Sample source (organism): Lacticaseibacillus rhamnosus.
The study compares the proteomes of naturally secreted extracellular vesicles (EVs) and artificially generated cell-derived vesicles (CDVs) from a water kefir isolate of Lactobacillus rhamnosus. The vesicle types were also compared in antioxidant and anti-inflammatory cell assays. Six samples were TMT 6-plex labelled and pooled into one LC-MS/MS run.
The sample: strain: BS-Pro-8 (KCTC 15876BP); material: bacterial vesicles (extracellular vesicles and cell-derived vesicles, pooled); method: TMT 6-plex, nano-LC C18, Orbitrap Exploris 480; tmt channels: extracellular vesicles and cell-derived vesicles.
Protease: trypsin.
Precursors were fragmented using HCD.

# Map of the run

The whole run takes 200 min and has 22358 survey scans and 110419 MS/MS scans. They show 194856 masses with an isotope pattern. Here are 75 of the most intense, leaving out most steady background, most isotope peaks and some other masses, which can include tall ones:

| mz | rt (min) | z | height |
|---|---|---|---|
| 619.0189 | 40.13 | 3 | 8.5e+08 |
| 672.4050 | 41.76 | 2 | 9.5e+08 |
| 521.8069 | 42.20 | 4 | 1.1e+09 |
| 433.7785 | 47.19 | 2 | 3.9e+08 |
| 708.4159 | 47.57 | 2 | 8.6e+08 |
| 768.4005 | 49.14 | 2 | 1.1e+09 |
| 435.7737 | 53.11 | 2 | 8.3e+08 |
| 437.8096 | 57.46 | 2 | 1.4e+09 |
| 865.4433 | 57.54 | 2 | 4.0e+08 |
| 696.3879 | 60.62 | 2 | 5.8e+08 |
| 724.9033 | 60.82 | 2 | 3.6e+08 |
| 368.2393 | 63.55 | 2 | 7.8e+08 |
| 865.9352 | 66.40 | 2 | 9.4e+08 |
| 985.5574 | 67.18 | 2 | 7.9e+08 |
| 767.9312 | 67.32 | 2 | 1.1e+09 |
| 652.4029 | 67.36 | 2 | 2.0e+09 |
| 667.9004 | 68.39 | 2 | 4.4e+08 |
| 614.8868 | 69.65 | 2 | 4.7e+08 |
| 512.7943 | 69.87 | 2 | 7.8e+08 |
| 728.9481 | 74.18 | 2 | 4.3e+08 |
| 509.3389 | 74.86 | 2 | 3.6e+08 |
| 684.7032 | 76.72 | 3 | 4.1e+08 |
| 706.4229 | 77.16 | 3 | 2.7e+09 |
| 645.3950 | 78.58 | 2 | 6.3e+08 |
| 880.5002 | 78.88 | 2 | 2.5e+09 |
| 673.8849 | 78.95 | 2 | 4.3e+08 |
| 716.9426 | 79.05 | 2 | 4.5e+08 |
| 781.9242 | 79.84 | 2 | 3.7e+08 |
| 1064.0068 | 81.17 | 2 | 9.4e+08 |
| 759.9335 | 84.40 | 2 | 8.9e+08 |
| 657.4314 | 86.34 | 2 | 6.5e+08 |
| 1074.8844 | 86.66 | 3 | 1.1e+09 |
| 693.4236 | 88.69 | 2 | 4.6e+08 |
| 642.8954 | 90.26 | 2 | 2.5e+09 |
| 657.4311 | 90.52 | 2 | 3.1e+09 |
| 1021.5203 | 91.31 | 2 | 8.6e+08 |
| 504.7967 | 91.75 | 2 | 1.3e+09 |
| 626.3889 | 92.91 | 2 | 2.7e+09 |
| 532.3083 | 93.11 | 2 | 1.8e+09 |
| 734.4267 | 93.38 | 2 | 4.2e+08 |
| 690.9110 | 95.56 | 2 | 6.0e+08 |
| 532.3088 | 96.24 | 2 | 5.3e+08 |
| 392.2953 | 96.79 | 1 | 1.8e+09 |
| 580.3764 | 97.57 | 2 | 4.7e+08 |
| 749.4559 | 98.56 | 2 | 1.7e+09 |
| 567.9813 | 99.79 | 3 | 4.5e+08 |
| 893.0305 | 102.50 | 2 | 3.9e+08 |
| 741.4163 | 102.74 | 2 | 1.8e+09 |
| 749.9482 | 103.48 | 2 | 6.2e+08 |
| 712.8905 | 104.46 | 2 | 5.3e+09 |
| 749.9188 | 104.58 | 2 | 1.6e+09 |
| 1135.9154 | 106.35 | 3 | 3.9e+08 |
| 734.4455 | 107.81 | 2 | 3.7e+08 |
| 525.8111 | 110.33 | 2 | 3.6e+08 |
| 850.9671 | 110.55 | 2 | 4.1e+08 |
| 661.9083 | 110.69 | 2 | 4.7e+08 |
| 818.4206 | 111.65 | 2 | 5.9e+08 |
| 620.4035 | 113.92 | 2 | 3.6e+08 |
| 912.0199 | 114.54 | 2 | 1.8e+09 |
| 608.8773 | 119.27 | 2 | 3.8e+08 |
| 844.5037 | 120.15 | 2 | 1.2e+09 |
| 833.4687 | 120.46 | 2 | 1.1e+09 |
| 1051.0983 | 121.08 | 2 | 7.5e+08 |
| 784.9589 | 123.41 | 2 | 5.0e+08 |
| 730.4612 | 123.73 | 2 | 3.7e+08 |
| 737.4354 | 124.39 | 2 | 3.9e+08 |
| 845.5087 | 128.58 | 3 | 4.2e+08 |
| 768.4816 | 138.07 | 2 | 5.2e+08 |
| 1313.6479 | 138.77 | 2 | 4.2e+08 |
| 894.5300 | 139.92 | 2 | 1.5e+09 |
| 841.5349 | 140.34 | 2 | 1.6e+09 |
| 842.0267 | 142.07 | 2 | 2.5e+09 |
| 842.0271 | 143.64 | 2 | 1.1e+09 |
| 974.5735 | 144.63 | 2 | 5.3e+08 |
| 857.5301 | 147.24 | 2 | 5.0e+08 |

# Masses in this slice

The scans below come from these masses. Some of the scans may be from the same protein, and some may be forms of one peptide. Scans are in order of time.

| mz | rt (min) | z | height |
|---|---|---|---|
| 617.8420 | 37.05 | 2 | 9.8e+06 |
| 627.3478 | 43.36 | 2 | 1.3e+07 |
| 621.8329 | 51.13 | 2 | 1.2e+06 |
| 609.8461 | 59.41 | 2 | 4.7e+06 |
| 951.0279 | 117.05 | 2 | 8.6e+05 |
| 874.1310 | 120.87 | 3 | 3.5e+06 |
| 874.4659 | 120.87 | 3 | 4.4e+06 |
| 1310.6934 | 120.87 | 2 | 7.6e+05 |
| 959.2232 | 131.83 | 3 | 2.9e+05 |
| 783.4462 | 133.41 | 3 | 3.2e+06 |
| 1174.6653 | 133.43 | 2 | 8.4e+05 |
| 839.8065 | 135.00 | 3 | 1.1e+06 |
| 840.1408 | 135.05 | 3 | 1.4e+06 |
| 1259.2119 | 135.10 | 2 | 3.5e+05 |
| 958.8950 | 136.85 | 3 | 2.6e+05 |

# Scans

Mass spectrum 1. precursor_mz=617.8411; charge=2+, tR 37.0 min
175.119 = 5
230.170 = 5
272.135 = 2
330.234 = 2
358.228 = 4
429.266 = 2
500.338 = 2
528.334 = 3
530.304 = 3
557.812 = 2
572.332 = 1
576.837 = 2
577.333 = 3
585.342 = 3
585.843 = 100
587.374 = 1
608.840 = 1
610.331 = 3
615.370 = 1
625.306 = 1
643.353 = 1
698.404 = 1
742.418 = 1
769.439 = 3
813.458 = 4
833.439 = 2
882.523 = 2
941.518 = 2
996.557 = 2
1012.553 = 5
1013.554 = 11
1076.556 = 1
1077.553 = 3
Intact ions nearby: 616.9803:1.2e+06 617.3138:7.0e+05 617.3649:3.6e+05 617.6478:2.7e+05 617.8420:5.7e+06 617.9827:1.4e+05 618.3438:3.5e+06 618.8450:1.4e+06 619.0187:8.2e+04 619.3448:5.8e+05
Top candidate: (tmt)-QAVSM(ox)AINR - high
Protein: Peptide ABC transporter substrate-binding protein (BWR10_09865, A0A853J5K3)
Assignments: 175.12: y1, 230.17: cleaved tag, 272.14: y2-NH3, 330.23: a1, 358.23: b1, 429.27: b2, 500.34: a3, 528.33: b3, 585.84: parent-CH4SO 2+, 587.37: a4, 608.84: parent-H2O 2+, 615.37: b4, 643.35: y6-CH4SO, 698.40: b5-CH4SO, 742.42: y7-CH4SO, 769.44: b6-CH4SO, 813.46: y8-CH4SO, 833.44: b6, 882.52: b7-CH4SO

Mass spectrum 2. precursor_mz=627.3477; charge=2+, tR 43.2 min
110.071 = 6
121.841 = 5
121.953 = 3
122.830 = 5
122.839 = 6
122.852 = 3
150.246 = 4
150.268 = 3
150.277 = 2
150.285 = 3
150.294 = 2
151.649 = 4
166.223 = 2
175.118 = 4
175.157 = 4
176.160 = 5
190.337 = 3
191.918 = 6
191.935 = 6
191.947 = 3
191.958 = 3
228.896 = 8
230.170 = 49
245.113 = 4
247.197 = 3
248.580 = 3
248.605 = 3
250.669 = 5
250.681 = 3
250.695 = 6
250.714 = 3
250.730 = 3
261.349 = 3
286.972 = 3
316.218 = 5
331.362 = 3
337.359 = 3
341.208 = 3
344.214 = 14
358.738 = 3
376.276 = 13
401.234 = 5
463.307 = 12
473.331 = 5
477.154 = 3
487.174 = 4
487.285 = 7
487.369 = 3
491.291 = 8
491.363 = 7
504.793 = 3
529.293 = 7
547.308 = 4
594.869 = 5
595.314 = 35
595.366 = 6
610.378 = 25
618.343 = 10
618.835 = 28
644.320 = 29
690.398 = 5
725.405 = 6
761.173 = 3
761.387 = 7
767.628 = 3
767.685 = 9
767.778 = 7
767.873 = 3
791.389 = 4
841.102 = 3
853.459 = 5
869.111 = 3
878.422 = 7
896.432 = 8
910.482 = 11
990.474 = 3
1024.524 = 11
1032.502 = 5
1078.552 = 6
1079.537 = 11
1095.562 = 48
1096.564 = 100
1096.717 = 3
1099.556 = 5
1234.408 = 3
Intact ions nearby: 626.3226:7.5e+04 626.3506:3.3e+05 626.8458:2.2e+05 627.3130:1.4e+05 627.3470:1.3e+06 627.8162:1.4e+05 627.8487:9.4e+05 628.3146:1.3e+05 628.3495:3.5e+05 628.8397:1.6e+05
Top candidate: (tmt)-NGQDFSK(tmt) - very high
Protein: Peptide ABC transporter substrate-binding protein (BWR10_09865, A0A853J5K3)
Assignments: 230.17: cleaved tag, 316.22: a1, 344.21: b1, 376.28: y1, 401.23: b2, 463.31: y2, 529.29: b3, 610.38: y3, 618.34: parent-H2O 2+, 618.84: parent-NH3 2+, 644.32: b4, 725.41: y4, 791.39: b5, 853.46: y5, 878.42: b6, 910.48: y6

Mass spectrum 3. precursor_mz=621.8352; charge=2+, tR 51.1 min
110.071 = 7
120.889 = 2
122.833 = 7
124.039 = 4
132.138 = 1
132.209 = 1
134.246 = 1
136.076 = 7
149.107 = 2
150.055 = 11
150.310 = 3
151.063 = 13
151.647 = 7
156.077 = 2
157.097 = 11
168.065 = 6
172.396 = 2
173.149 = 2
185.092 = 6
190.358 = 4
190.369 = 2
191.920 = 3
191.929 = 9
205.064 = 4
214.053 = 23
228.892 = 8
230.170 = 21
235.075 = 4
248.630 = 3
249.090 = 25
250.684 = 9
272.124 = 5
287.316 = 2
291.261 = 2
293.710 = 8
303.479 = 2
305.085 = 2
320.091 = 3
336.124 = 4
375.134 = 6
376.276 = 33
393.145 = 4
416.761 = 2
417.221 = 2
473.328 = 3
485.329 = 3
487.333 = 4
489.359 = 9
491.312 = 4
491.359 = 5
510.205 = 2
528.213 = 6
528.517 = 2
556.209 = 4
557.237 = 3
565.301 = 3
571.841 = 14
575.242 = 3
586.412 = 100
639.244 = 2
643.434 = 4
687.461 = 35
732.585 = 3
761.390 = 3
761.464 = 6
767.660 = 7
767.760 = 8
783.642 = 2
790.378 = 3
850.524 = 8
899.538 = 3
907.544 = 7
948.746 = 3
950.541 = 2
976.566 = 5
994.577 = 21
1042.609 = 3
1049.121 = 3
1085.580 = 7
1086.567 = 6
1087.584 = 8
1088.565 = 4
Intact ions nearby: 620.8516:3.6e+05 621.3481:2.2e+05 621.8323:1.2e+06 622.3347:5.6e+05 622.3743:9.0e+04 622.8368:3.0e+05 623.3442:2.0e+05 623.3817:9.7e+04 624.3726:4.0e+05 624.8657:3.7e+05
Top candidate: TM(ox)SGYTPLK(tmt) - very high
Protein: Peptide ABC transporter substrate-binding protein (BWR10_09865, A0A853J5K3)
Assignments: 136.08: imm. Y, 185.09: b2-CH4SO, 230.17: cleaved tag, 235.08: int M(ox)S, 249.09: b2, 272.12: b3-CH4SO, 336.12: b3, 375.13: b4-H2O, 376.28: y1, 393.15: b4, 416.76: y5-H2O 2+, 489.36: y2, 528.21: a5, 556.21: b5, 586.41: y3, 639.24: b6-H2O, 687.46: y4, 850.52: y5, 907.54: y6, 976.57: y7-H2O, 994.58: y7

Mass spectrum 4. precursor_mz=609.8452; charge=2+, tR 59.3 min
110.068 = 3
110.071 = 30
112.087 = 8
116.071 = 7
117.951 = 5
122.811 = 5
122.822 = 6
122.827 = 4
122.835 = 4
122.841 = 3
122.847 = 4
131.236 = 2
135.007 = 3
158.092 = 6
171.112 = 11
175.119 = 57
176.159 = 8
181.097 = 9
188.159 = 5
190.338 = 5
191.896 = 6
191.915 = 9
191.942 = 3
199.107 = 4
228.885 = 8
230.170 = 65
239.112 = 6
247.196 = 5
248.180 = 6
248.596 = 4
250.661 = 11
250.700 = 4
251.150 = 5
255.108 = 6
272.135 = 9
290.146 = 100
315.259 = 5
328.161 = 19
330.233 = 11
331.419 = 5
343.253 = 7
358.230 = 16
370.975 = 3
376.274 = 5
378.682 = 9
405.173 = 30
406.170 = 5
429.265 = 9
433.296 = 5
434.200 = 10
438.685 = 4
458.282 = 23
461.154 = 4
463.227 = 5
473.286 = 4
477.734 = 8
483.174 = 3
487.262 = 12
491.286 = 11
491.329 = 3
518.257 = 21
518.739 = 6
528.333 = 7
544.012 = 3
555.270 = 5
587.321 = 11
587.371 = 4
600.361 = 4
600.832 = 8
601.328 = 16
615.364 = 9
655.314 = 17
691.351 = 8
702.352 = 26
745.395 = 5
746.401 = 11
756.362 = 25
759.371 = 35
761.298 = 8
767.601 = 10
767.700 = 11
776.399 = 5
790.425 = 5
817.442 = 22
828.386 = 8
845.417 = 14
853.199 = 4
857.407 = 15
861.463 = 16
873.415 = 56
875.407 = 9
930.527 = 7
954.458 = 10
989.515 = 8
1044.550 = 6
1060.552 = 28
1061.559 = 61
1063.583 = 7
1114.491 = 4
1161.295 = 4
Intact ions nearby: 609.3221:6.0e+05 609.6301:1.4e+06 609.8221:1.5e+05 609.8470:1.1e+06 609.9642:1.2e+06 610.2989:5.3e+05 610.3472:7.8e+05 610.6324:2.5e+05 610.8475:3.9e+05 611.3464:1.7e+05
Relative to scan 1, the neutral mass is about 15.99 Da lighter. The peaks in common include scan 1's b1, b2, b3, b4 and y1. Shifted by that mass: that scan's b6 to 817.44.
Top candidate: (tmt)-QAVSMAINR - high; (tmt)-QAVAM(ox)AINR - very low
Protein: Peptide ABC transporter substrate-binding protein (BWR10_09865, A0A853J5K3)
Assignments under the best match: 112.09: imm. R-NH3, 158.09: y1-NH3, 175.12: y1, 230.17: cleaved tag, 272.14: y2-NH3, 330.23: a1, 358.23: b1, 429.27: b2, 473.29: y4, 528.33: b3, 587.37: a4, 600.83: parent-H2O 2+, 601.33: parent-NH3 2+, 615.36: b4, 691.35: y6, 746.40: b5, 790.43: y7, 817.44: b6, 861.46: y8, 930.53: b7

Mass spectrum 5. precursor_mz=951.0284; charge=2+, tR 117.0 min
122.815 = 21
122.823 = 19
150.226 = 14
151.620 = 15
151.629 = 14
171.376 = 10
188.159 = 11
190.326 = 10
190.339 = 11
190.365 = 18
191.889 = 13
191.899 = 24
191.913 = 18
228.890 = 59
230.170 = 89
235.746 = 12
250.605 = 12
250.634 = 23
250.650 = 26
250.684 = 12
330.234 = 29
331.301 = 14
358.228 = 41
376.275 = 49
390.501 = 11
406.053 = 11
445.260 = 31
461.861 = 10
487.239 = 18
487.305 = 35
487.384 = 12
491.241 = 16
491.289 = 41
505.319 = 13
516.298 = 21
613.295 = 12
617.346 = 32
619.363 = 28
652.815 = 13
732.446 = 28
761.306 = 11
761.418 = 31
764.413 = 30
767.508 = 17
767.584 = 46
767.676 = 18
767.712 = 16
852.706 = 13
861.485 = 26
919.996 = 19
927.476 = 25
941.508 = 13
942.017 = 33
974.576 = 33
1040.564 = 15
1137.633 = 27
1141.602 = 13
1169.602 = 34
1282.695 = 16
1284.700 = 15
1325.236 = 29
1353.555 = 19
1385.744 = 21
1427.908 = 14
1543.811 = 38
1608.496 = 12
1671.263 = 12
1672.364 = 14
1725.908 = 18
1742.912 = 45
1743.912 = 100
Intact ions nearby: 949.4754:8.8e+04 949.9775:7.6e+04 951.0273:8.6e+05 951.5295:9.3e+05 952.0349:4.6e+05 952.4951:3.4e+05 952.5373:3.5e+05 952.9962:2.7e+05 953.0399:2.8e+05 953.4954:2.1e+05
Top candidate: (tmt)-QSATFYLELNEK(tmt) - very high
Protein: Peptide ABC transporter substrate-binding protein (BWR10_09865, A0A853J5K3)
Assignments: 230.17: cleaved tag, 330.23: a1, 358.23: b1, 376.28: y1, 445.26: b2, 487.31: y2-H2O, 505.32: y2, 516.30: b3, 617.35: b4, 619.36: y3, 732.45: y4, 764.41: b5, 861.49: y5, 927.48: b6, 942.02: parent-H2O 2+, 974.58: y6, 1040.56: b7, 1137.63: y7, 1141.60: a8, 1169.60: b8, 1282.70: b9, 1284.70: y8, 1385.74: y9, 1543.81: y11

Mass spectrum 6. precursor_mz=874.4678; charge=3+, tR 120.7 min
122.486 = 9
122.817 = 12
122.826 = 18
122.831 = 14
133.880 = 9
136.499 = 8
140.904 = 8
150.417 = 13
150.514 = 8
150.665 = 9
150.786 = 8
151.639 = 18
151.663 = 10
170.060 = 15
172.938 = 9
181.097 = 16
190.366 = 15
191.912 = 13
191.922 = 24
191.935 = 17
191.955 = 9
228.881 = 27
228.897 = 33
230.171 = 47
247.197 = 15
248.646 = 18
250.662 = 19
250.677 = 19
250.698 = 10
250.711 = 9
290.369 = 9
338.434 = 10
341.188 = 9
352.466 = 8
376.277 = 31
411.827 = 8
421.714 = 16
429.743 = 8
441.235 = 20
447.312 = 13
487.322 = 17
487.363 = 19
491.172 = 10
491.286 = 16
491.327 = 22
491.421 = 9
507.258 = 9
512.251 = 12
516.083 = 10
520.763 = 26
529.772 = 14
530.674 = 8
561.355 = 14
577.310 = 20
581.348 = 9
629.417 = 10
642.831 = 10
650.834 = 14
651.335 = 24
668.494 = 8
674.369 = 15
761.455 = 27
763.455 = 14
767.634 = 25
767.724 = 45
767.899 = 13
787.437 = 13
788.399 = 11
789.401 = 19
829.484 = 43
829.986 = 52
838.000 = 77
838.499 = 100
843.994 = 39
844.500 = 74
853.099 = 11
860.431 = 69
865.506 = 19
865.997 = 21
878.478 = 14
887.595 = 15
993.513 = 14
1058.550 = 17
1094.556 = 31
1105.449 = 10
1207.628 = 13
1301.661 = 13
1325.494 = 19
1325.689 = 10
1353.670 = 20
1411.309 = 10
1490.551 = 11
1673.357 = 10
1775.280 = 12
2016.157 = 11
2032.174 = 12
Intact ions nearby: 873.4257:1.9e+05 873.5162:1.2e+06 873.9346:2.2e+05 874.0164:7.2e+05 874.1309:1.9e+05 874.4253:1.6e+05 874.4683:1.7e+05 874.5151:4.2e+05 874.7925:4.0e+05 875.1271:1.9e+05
Top candidate: (tmt)-ETGQTNPTLELLTDDTTNAK(tmt) picked at isotope +1 - high
Protein: Peptide ABC transporter substrate-binding protein (BWR10_09865, A0A853J5K3)
Assignments: 230.17: cleaved tag, 376.28: y1, 447.31: y2, 561.36: y3, 763.46: y5, 860.43: b6, 878.48: y6, 993.51: y7, 1094.56: y8, 1207.63: y9

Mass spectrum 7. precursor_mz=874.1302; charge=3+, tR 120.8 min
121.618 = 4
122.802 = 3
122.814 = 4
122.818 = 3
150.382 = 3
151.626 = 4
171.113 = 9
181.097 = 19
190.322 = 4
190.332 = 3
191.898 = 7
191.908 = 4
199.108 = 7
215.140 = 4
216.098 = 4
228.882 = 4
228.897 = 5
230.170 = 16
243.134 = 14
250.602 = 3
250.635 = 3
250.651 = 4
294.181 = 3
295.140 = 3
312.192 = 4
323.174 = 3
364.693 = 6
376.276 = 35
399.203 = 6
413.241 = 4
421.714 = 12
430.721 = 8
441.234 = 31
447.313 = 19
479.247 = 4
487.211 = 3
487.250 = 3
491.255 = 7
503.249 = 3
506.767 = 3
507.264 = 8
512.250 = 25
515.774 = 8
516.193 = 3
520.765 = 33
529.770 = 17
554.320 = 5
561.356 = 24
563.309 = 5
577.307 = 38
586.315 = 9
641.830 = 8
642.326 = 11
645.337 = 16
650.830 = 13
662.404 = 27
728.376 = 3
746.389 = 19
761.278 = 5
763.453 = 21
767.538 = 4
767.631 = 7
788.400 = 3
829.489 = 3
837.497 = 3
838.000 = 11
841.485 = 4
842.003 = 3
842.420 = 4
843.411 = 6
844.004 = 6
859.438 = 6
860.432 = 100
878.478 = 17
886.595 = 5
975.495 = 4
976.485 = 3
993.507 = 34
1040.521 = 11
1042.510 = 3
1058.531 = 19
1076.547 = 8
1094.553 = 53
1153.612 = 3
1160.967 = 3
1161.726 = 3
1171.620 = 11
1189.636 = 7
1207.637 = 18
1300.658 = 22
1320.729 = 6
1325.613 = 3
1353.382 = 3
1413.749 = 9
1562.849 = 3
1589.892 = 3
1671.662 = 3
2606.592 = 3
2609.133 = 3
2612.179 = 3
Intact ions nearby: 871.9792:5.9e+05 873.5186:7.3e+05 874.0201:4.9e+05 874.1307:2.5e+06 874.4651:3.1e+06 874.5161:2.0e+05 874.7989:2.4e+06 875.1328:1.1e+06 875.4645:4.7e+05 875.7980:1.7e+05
Top candidate: (tmt)-ETGQTNPTLELLTDDTTNAK(tmt) - very high
Protein: Peptide ABC transporter substrate-binding protein (BWR10_09865, A0A853J5K3)
Assignments: 171.11: int PT-CO, 181.10: int PT-H2O, 199.11: int PT, 215.14: int TL, 216.10: int TN, 230.17: cleaved tag, 243.13: int LE, 294.18: int PTL-H2O, 312.19: int PTL, 376.28: y1, 441.23: int PTLE, 447.31: y2, 554.32: int PTLEL, 561.36: y3, 645.34: b4, 662.40: y4, 728.38: b5-H2O, 746.39: b5, 763.45: y5, 842.42: b6-H2O, 843.41: b6-NH3, 860.43: b6, 878.48: y6, 975.50: y7-H2O, 976.49: y7-NH3, 993.51: y7, 1040.52: b8-H2O, 1058.53: b8, 1076.55: y8-H2O, 1094.55: y8, 1153.61: b9-H2O, 1171.62: b9, 1189.64: y9-H2O, 1207.64: y9, 1300.66: b10, 1320.73: y10, 1413.75: b11, 1562.85: y12

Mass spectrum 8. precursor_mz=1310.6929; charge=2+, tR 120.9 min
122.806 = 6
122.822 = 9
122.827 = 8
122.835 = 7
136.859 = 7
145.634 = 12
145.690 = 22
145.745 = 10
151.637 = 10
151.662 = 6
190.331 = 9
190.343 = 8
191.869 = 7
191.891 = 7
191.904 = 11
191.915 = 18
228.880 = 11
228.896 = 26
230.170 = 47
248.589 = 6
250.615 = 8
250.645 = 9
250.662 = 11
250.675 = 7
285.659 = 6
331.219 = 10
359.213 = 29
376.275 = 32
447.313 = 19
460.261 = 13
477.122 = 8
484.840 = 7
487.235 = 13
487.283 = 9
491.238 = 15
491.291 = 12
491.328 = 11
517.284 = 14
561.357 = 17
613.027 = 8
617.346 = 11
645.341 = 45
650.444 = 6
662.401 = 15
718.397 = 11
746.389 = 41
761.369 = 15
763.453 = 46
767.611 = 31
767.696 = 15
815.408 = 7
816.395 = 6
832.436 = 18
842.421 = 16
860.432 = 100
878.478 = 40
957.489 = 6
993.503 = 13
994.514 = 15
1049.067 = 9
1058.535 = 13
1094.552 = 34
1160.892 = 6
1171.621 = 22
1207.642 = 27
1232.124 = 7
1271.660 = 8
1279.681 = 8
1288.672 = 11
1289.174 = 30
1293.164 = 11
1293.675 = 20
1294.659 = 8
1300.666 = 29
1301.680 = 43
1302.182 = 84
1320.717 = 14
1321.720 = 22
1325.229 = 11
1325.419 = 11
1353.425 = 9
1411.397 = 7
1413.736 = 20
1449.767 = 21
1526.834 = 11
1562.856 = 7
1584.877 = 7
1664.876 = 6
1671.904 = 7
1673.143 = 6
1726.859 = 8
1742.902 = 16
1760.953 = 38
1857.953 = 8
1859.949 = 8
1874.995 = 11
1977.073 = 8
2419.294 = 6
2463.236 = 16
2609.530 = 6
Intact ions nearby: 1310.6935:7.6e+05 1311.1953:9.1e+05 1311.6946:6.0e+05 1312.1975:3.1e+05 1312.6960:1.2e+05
Same neutral mass as scan 7, at another charge and at about the same time. Shared peaks include scan 7's y4, y5, y6, y7, y8, y9, y10 and y12.
Top candidate: (tmt)-ETGQTNPTLELLTDDTTNAK(tmt) - very high
Protein: Peptide ABC transporter substrate-binding protein (BWR10_09865, A0A853J5K3)
Assignments: 230.17: cleaved tag, 331.22: a1, 359.21: b1, 376.28: y1, 447.31: y2, 460.26: b2, 517.28: b3, 561.36: y3, 617.35: a4, 645.34: b4, 662.40: y4, 718.40: a5, 746.39: b5, 763.45: y5, 832.44: a6, 842.42: b6-H2O, 860.43: b6, 878.48: y6, 957.49: b7, 993.50: y7, 994.51: y7 M+1, 1058.54: b8, 1094.55: y8, 1171.62: b9, 1207.64: y9, 1300.67: b10, 1301.68: parent-H2O 2+, 1302.18: parent-NH3 2+, 1320.72: y10, 1321.72: y10 M+1, 1413.74: b11, 1449.77: y11, 1526.83: b12, 1562.86: y12, 1742.90: b14, 1760.95: y14, 1857.95: b15, 1875.00: y15

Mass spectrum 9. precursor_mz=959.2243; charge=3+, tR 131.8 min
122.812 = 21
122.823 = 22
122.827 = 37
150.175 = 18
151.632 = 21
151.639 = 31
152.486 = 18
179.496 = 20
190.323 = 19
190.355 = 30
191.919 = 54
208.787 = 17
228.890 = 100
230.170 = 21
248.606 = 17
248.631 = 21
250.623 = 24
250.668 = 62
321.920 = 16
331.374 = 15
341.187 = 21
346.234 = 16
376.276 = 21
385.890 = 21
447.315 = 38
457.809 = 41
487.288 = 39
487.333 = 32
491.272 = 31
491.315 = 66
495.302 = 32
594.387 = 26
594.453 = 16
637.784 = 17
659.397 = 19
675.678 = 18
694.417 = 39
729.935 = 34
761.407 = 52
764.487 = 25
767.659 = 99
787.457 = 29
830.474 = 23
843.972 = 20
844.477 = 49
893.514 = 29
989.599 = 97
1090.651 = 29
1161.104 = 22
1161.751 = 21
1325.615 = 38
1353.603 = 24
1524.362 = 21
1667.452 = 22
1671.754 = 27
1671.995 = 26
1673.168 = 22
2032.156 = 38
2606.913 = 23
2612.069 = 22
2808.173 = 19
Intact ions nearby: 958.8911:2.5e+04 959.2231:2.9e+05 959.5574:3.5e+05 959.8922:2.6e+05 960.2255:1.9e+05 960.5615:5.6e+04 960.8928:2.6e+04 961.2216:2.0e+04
Top candidate: (tmt)-K(tmt)VLN(deam)DSSIAANNVTPQGLFAK(tmt) - high
Protein: Peptide ABC transporter substrate-binding protein (BWR10_09865, A0A853J5K3)
Assignments: 230.17: cleaved tag, 376.28: y1, 447.32: y2, 457.81: b4 2+, 495.30: y7 2+, 594.39: y3, 694.42: b9 2+, 729.94: b10 2+, 764.49: y5, 843.97: b12 2+, 893.51: b13 2+, 989.60: y7, 1090.65: y8

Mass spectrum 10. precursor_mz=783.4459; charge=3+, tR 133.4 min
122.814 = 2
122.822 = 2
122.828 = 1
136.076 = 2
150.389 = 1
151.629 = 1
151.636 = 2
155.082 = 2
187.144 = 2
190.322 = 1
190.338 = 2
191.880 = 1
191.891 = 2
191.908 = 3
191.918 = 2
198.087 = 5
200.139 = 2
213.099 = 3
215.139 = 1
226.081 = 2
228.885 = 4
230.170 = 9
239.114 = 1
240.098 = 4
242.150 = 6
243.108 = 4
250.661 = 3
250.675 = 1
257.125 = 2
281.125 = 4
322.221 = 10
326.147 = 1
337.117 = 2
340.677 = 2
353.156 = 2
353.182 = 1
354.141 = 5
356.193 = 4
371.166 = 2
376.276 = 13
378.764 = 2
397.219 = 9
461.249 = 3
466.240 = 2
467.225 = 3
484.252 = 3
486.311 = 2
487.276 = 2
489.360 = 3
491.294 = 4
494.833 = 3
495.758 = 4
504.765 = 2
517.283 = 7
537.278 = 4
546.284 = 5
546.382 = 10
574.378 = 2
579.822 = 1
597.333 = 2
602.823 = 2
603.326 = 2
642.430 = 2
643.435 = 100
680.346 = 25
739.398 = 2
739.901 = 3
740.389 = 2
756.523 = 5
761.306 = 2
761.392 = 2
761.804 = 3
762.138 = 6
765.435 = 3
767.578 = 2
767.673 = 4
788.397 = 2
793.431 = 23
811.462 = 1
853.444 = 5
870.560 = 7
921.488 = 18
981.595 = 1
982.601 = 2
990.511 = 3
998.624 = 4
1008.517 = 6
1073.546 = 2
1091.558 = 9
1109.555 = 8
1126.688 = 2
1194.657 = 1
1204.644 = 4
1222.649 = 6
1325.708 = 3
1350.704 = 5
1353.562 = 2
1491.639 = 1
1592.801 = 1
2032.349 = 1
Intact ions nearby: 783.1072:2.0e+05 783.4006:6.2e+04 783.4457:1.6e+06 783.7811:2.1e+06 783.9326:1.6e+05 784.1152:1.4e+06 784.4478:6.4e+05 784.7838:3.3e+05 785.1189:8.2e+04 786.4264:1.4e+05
Top candidate: (tmt)-SAEYIQSTLQQNLPGLK(tmt) - very high
Protein: Peptide ABC transporter substrate-binding protein (BWR10_09865, A0A853J5K3)
Assignments: 136.08: imm. Y, 155.08: int PG, 187.14: int TL-CO, 215.14: int TL, 230.17: cleaved tag, 242.15: int IQ, 243.11: int QN, 257.13: int QQ, 322.22: y4 2+, 356.19: int QNL, 371.17: int QQN, 376.28: y1, 378.76: y5 2+, 484.25: int LQQN, 489.36: y2, 517.28: b3, 546.38: y3, 643.44: y4, 680.35: b4, 756.52: y5, 765.44: a5, 793.43: b5, 870.56: y6, 921.49: b6, 981.60: y7-NH3, 982.60: y7-NH3 M+1, 990.51: b7-H2O, 998.62: y7, 1008.52: b7, 1091.56: b8-H2O, 1126.69: y8, 1194.66: a9, 1204.64: b9-H2O, 1222.65: b9, 1350.70: b10, 1592.80: b12

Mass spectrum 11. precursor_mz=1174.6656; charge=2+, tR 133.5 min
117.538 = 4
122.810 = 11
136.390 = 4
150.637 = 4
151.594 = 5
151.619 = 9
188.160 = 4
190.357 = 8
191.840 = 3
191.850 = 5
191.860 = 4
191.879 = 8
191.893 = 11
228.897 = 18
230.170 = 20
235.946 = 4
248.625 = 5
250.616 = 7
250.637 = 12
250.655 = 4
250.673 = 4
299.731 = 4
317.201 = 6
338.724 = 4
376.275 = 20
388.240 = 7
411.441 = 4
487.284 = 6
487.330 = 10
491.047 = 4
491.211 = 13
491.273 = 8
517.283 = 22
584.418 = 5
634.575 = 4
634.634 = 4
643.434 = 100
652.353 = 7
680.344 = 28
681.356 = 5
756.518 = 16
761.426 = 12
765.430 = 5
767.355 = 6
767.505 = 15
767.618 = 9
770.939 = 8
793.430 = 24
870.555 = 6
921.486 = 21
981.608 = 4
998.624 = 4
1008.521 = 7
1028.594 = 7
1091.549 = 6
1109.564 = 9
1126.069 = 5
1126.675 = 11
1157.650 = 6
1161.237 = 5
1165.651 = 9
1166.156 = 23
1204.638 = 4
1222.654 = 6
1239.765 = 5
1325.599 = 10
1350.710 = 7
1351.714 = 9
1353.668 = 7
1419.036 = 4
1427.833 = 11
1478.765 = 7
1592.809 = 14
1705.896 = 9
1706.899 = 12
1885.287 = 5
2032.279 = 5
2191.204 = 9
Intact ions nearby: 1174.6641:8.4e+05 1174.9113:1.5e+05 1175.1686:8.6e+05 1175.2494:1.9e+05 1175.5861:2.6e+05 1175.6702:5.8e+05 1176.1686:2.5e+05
The same neutral mass as scan 10, at another charge and at about the same time. The peaks in common include that scan's b10, b12, y1, y4, y5, y6, y7 and y8.
Top candidate: (tmt)-SAEYIQSTLQQNLPGLK(tmt) - very high
Protein: Peptide ABC transporter substrate-binding protein (BWR10_09865, A0A853J5K3)
Assignments: 230.17: cleaved tag, 317.20: b1, 376.28: y1, 388.24: b2, 517.28: b3, 643.43: y4, 652.35: a4, 680.34: b4, 756.52: y5, 765.43: a5, 793.43: b5, 870.56: y6, 921.49: b6, 998.62: y7, 1008.52: b7, 1091.55: b8-H2O, 1109.56: b8, 1126.68: y8, 1165.65: parent-H2O 2+, 1166.16: parent-NH3 2+, 1204.64: b9-H2O, 1222.65: b9, 1239.77: y9, 1350.71: b10, 1351.71: b10 M+1, 1427.83: y11, 1478.77: b11, 1592.81: b12, 1705.90: b13, 1706.90: b13 M+1

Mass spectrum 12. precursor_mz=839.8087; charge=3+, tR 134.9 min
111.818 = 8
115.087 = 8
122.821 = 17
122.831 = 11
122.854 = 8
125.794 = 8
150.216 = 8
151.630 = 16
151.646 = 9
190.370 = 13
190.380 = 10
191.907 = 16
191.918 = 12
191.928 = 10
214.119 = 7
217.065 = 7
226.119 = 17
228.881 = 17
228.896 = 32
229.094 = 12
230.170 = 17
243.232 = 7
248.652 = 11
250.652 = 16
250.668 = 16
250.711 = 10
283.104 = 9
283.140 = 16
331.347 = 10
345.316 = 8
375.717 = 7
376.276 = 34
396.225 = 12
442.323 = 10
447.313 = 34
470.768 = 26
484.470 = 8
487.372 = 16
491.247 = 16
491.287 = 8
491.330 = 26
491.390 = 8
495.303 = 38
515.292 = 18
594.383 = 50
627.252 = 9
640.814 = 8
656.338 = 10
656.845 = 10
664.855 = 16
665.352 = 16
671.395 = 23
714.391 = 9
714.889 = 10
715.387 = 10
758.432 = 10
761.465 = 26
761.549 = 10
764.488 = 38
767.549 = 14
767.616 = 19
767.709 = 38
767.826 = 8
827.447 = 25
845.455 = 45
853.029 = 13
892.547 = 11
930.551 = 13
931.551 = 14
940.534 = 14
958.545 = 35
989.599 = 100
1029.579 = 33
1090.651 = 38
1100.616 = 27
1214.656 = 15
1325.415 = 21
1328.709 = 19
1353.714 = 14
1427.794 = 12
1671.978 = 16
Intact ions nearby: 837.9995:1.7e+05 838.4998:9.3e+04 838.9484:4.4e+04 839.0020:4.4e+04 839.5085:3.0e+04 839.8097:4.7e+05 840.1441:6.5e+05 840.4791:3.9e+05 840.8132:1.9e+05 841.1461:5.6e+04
Compared with scan 9, this peptide measures about 358.25 Da lighter. Shared peaks include that scan's y1, y2, y3, y5, y7, y7 2+ and y8.
Top candidate: (tmt)-VLNDSSIAANNVTPQGLFAK(tmt) - very high
Protein: Peptide ABC transporter substrate-binding protein (BWR10_09865, A0A853J5K3)
Assignments: 214.12: int NV, 226.12: int PQ, 229.09: int NN, 230.17: cleaved tag, 283.14: int PQG, 376.28: y1, 396.23: int PQGL, 442.32: b2, 447.31: y2, 495.30: y7 2+, 594.38: y3, 671.40: b4, 758.43: b5, 764.49: y5, 827.45: b6-H2O, 845.46: b6, 892.55: y6, 930.55: a7, 931.55: a7 M+1, 940.53: b7-H2O, 958.55: b7, 989.60: y7, 1029.58: b8, 1090.65: y8, 1100.62: b9, 1214.66: b10, 1328.71: b11

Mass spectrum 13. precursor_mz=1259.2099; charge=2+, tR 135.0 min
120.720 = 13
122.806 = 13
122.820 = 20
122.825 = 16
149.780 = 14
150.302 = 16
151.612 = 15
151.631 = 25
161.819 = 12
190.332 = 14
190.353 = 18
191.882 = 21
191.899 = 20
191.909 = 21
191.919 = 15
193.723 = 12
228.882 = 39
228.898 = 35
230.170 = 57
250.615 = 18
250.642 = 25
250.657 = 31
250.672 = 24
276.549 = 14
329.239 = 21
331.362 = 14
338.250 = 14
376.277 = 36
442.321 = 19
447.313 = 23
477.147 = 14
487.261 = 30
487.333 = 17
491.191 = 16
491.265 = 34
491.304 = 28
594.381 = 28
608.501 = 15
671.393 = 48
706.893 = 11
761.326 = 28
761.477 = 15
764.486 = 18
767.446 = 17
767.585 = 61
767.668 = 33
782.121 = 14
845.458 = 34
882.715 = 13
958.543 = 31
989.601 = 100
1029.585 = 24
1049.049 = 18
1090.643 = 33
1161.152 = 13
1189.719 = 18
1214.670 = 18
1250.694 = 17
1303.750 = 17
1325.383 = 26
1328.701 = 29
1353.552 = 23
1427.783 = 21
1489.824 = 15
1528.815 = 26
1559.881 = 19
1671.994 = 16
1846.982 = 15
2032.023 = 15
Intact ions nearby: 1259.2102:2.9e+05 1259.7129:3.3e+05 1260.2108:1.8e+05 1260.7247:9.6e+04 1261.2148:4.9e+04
Same neutral mass as scan 12, at another charge and at about the same time. Shared peaks include scan 12's b10, b11, y1, y2, y3, y5, y7 and y8.
Top candidate: (tmt)-VLNDSSIAANNVTPQGLFAK(tmt) - very high
Protein: Peptide ABC transporter substrate-binding protein (BWR10_09865, A0A853J5K3)
Assignments: 230.17: cleaved tag, 329.24: b1, 376.28: y1, 442.32: b2, 447.31: y2, 594.38: y3, 671.39: b4, 764.49: y5, 845.46: b6, 958.54: b7, 989.60: y7, 1029.59: b8, 1090.64: y8, 1189.72: y9, 1214.67: b10, 1250.69: parent-NH3 2+, 1303.75: y10, 1328.70: b11, 1427.78: b12, 1528.82: b13, 1559.88: y13

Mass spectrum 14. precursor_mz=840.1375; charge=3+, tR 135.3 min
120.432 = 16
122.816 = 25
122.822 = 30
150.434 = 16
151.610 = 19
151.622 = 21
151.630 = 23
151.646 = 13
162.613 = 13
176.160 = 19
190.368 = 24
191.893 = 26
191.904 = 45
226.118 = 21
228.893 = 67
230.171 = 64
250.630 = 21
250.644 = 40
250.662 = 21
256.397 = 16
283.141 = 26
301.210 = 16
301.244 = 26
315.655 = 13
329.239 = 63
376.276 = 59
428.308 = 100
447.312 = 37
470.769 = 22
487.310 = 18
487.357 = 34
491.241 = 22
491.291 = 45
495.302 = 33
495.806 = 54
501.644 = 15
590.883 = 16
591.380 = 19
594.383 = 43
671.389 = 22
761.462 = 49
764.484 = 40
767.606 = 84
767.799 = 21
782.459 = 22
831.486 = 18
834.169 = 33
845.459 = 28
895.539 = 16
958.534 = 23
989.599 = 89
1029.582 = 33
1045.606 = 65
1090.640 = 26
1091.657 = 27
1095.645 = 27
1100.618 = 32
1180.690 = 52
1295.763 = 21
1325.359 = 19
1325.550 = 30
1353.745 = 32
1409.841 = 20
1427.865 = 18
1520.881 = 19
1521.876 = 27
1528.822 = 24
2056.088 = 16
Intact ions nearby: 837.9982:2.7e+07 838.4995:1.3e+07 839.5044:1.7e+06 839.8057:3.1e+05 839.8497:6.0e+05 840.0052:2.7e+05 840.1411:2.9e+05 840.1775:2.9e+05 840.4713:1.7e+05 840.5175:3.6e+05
Top candidate: (tmt)-VLNDSSIAAN(deam)NVTPQGLFAK(tmt) - low; (tmt)-VLNDSSIAANN(deam)VTPQGLFAK(tmt) - very low; (tmt)-VLNDSSIAANNVTPQGLFAK(tmt) picked at isotope +1 - very low
Protein: Peptide ABC transporter substrate-binding protein (BWR10_09865, A0A853J5K3)
Assignments under the best match: 230.17: cleaved tag, 283.14: int PQG, 301.24: a1, 329.24: b1, 376.28: y1, 447.31: y2, 495.30: y7 2+, 594.38: y3, 671.39: b4, 764.48: y5, 845.46: b6, 958.53: b7, 989.60: y7, 1029.58: b8, 1090.64: y8, 1100.62: b9

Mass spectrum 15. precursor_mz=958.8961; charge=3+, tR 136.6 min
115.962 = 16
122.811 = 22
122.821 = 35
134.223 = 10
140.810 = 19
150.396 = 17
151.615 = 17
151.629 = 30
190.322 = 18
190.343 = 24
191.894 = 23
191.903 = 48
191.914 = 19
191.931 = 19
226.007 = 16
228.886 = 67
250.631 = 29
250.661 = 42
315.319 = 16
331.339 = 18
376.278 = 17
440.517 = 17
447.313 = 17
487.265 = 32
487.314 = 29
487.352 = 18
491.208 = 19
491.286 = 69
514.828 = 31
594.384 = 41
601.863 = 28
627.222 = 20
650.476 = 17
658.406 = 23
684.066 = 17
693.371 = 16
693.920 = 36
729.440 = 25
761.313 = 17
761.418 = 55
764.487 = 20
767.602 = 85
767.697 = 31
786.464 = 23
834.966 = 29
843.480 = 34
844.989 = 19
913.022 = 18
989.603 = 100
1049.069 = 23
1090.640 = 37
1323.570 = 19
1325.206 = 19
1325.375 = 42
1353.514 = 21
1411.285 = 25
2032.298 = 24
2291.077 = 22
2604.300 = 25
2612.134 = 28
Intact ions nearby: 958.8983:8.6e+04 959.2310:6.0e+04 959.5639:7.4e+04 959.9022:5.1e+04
Compared with scan 9, this peptide measures about 0.98 Da lighter. Shared peaks include scan 9's y1, y2, y3, y5, y7 and y8. Shifted by that mass, divided by the ion's charge: scan 9's b9 2+ to 693.92, b10 2+ to 729.44, b12 2+ to 843.48.
Top candidate: (tmt)-K(tmt)VLNDSSIAANNVTPQGLFAK(tmt) - very high
Protein: Peptide ABC transporter substrate-binding protein (BWR10_09865, A0A853J5K3)
Assignments: 376.28: y1, 447.31: y2, 514.83: b5 2+, 594.38: y3, 601.86: b7 2+, 658.41: b8 2+, 693.92: b9 2+, 729.44: b10 2+, 764.49: y5, 786.46: b11 2+, 834.97: b12-NH3 2+, 843.48: b12 2+, 989.60: y7, 1090.64: y8

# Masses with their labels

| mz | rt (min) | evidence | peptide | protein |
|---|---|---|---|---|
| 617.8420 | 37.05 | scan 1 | (tmt)-QAVSM(ox)AINR | Peptide ABC transporter substrate-binding protein (A0A853J5K3) |
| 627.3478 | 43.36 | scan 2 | (tmt)-NGQDFSK(tmt) | Peptide ABC transporter substrate-binding protein (A0A853J5K3) |
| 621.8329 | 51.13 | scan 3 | TM(ox)SGYTPLK(tmt) | Peptide ABC transporter substrate-binding protein (A0A853J5K3) |
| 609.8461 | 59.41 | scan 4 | (tmt)-QAVSMAINR | Peptide ABC transporter substrate-binding protein (A0A853J5K3) |
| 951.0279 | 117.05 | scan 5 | (tmt)-QSATFYLELNEK(tmt) | Peptide ABC transporter substrate-binding protein (A0A853J5K3) |
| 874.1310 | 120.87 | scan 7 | (tmt)-ETGQTNPTLELLTDDTTNAK(tmt) | Peptide ABC transporter substrate-binding protein (A0A853J5K3) |
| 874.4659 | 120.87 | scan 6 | (tmt)-ETGQTNPTLELLTDDTTNAK(tmt) picked at isotope +1 | Peptide ABC transporter substrate-binding protein (A0A853J5K3) |
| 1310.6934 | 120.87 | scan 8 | (tmt)-ETGQTNPTLELLTDDTTNAK(tmt) | Peptide ABC transporter substrate-binding protein (A0A853J5K3) |
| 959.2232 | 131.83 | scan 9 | (tmt)-K(tmt)VLN(deam)DSSIAANNVTPQGLFAK(tmt) | Peptide ABC transporter substrate-binding protein (A0A853J5K3) |
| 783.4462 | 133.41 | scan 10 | (tmt)-SAEYIQSTLQQNLPGLK(tmt) | Peptide ABC transporter substrate-binding protein (A0A853J5K3) |
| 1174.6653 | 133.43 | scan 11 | (tmt)-SAEYIQSTLQQNLPGLK(tmt) | Peptide ABC transporter substrate-binding protein (A0A853J5K3) |
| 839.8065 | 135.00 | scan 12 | (tmt)-VLNDSSIAANNVTPQGLFAK(tmt) | Peptide ABC transporter substrate-binding protein (A0A853J5K3) |
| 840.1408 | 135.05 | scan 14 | (tmt)-VLNDSSIAAN(deam)NVTPQGLFAK(tmt) (uncertain) | Peptide ABC transporter substrate-binding protein (A0A853J5K3) |
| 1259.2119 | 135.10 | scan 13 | (tmt)-VLNDSSIAANNVTPQGLFAK(tmt) | Peptide ABC transporter substrate-binding protein (A0A853J5K3) |
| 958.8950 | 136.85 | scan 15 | (tmt)-K(tmt)VLNDSSIAANNVTPQGLFAK(tmt) | Peptide ABC transporter substrate-binding protein (A0A853J5K3) |

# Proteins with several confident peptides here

- Scans 1, 2, 3, 4, 5, 6, 7, 8, 9, 10, 11, 12, 13, 14 and 15: 8 peptides of Peptide ABC transporter substrate-binding protein (BWR10_09865, A0A853J5K3). These scans cover residues 275-295, 307-315, 321-348, 375-394 and 396-412 of its 539 residues.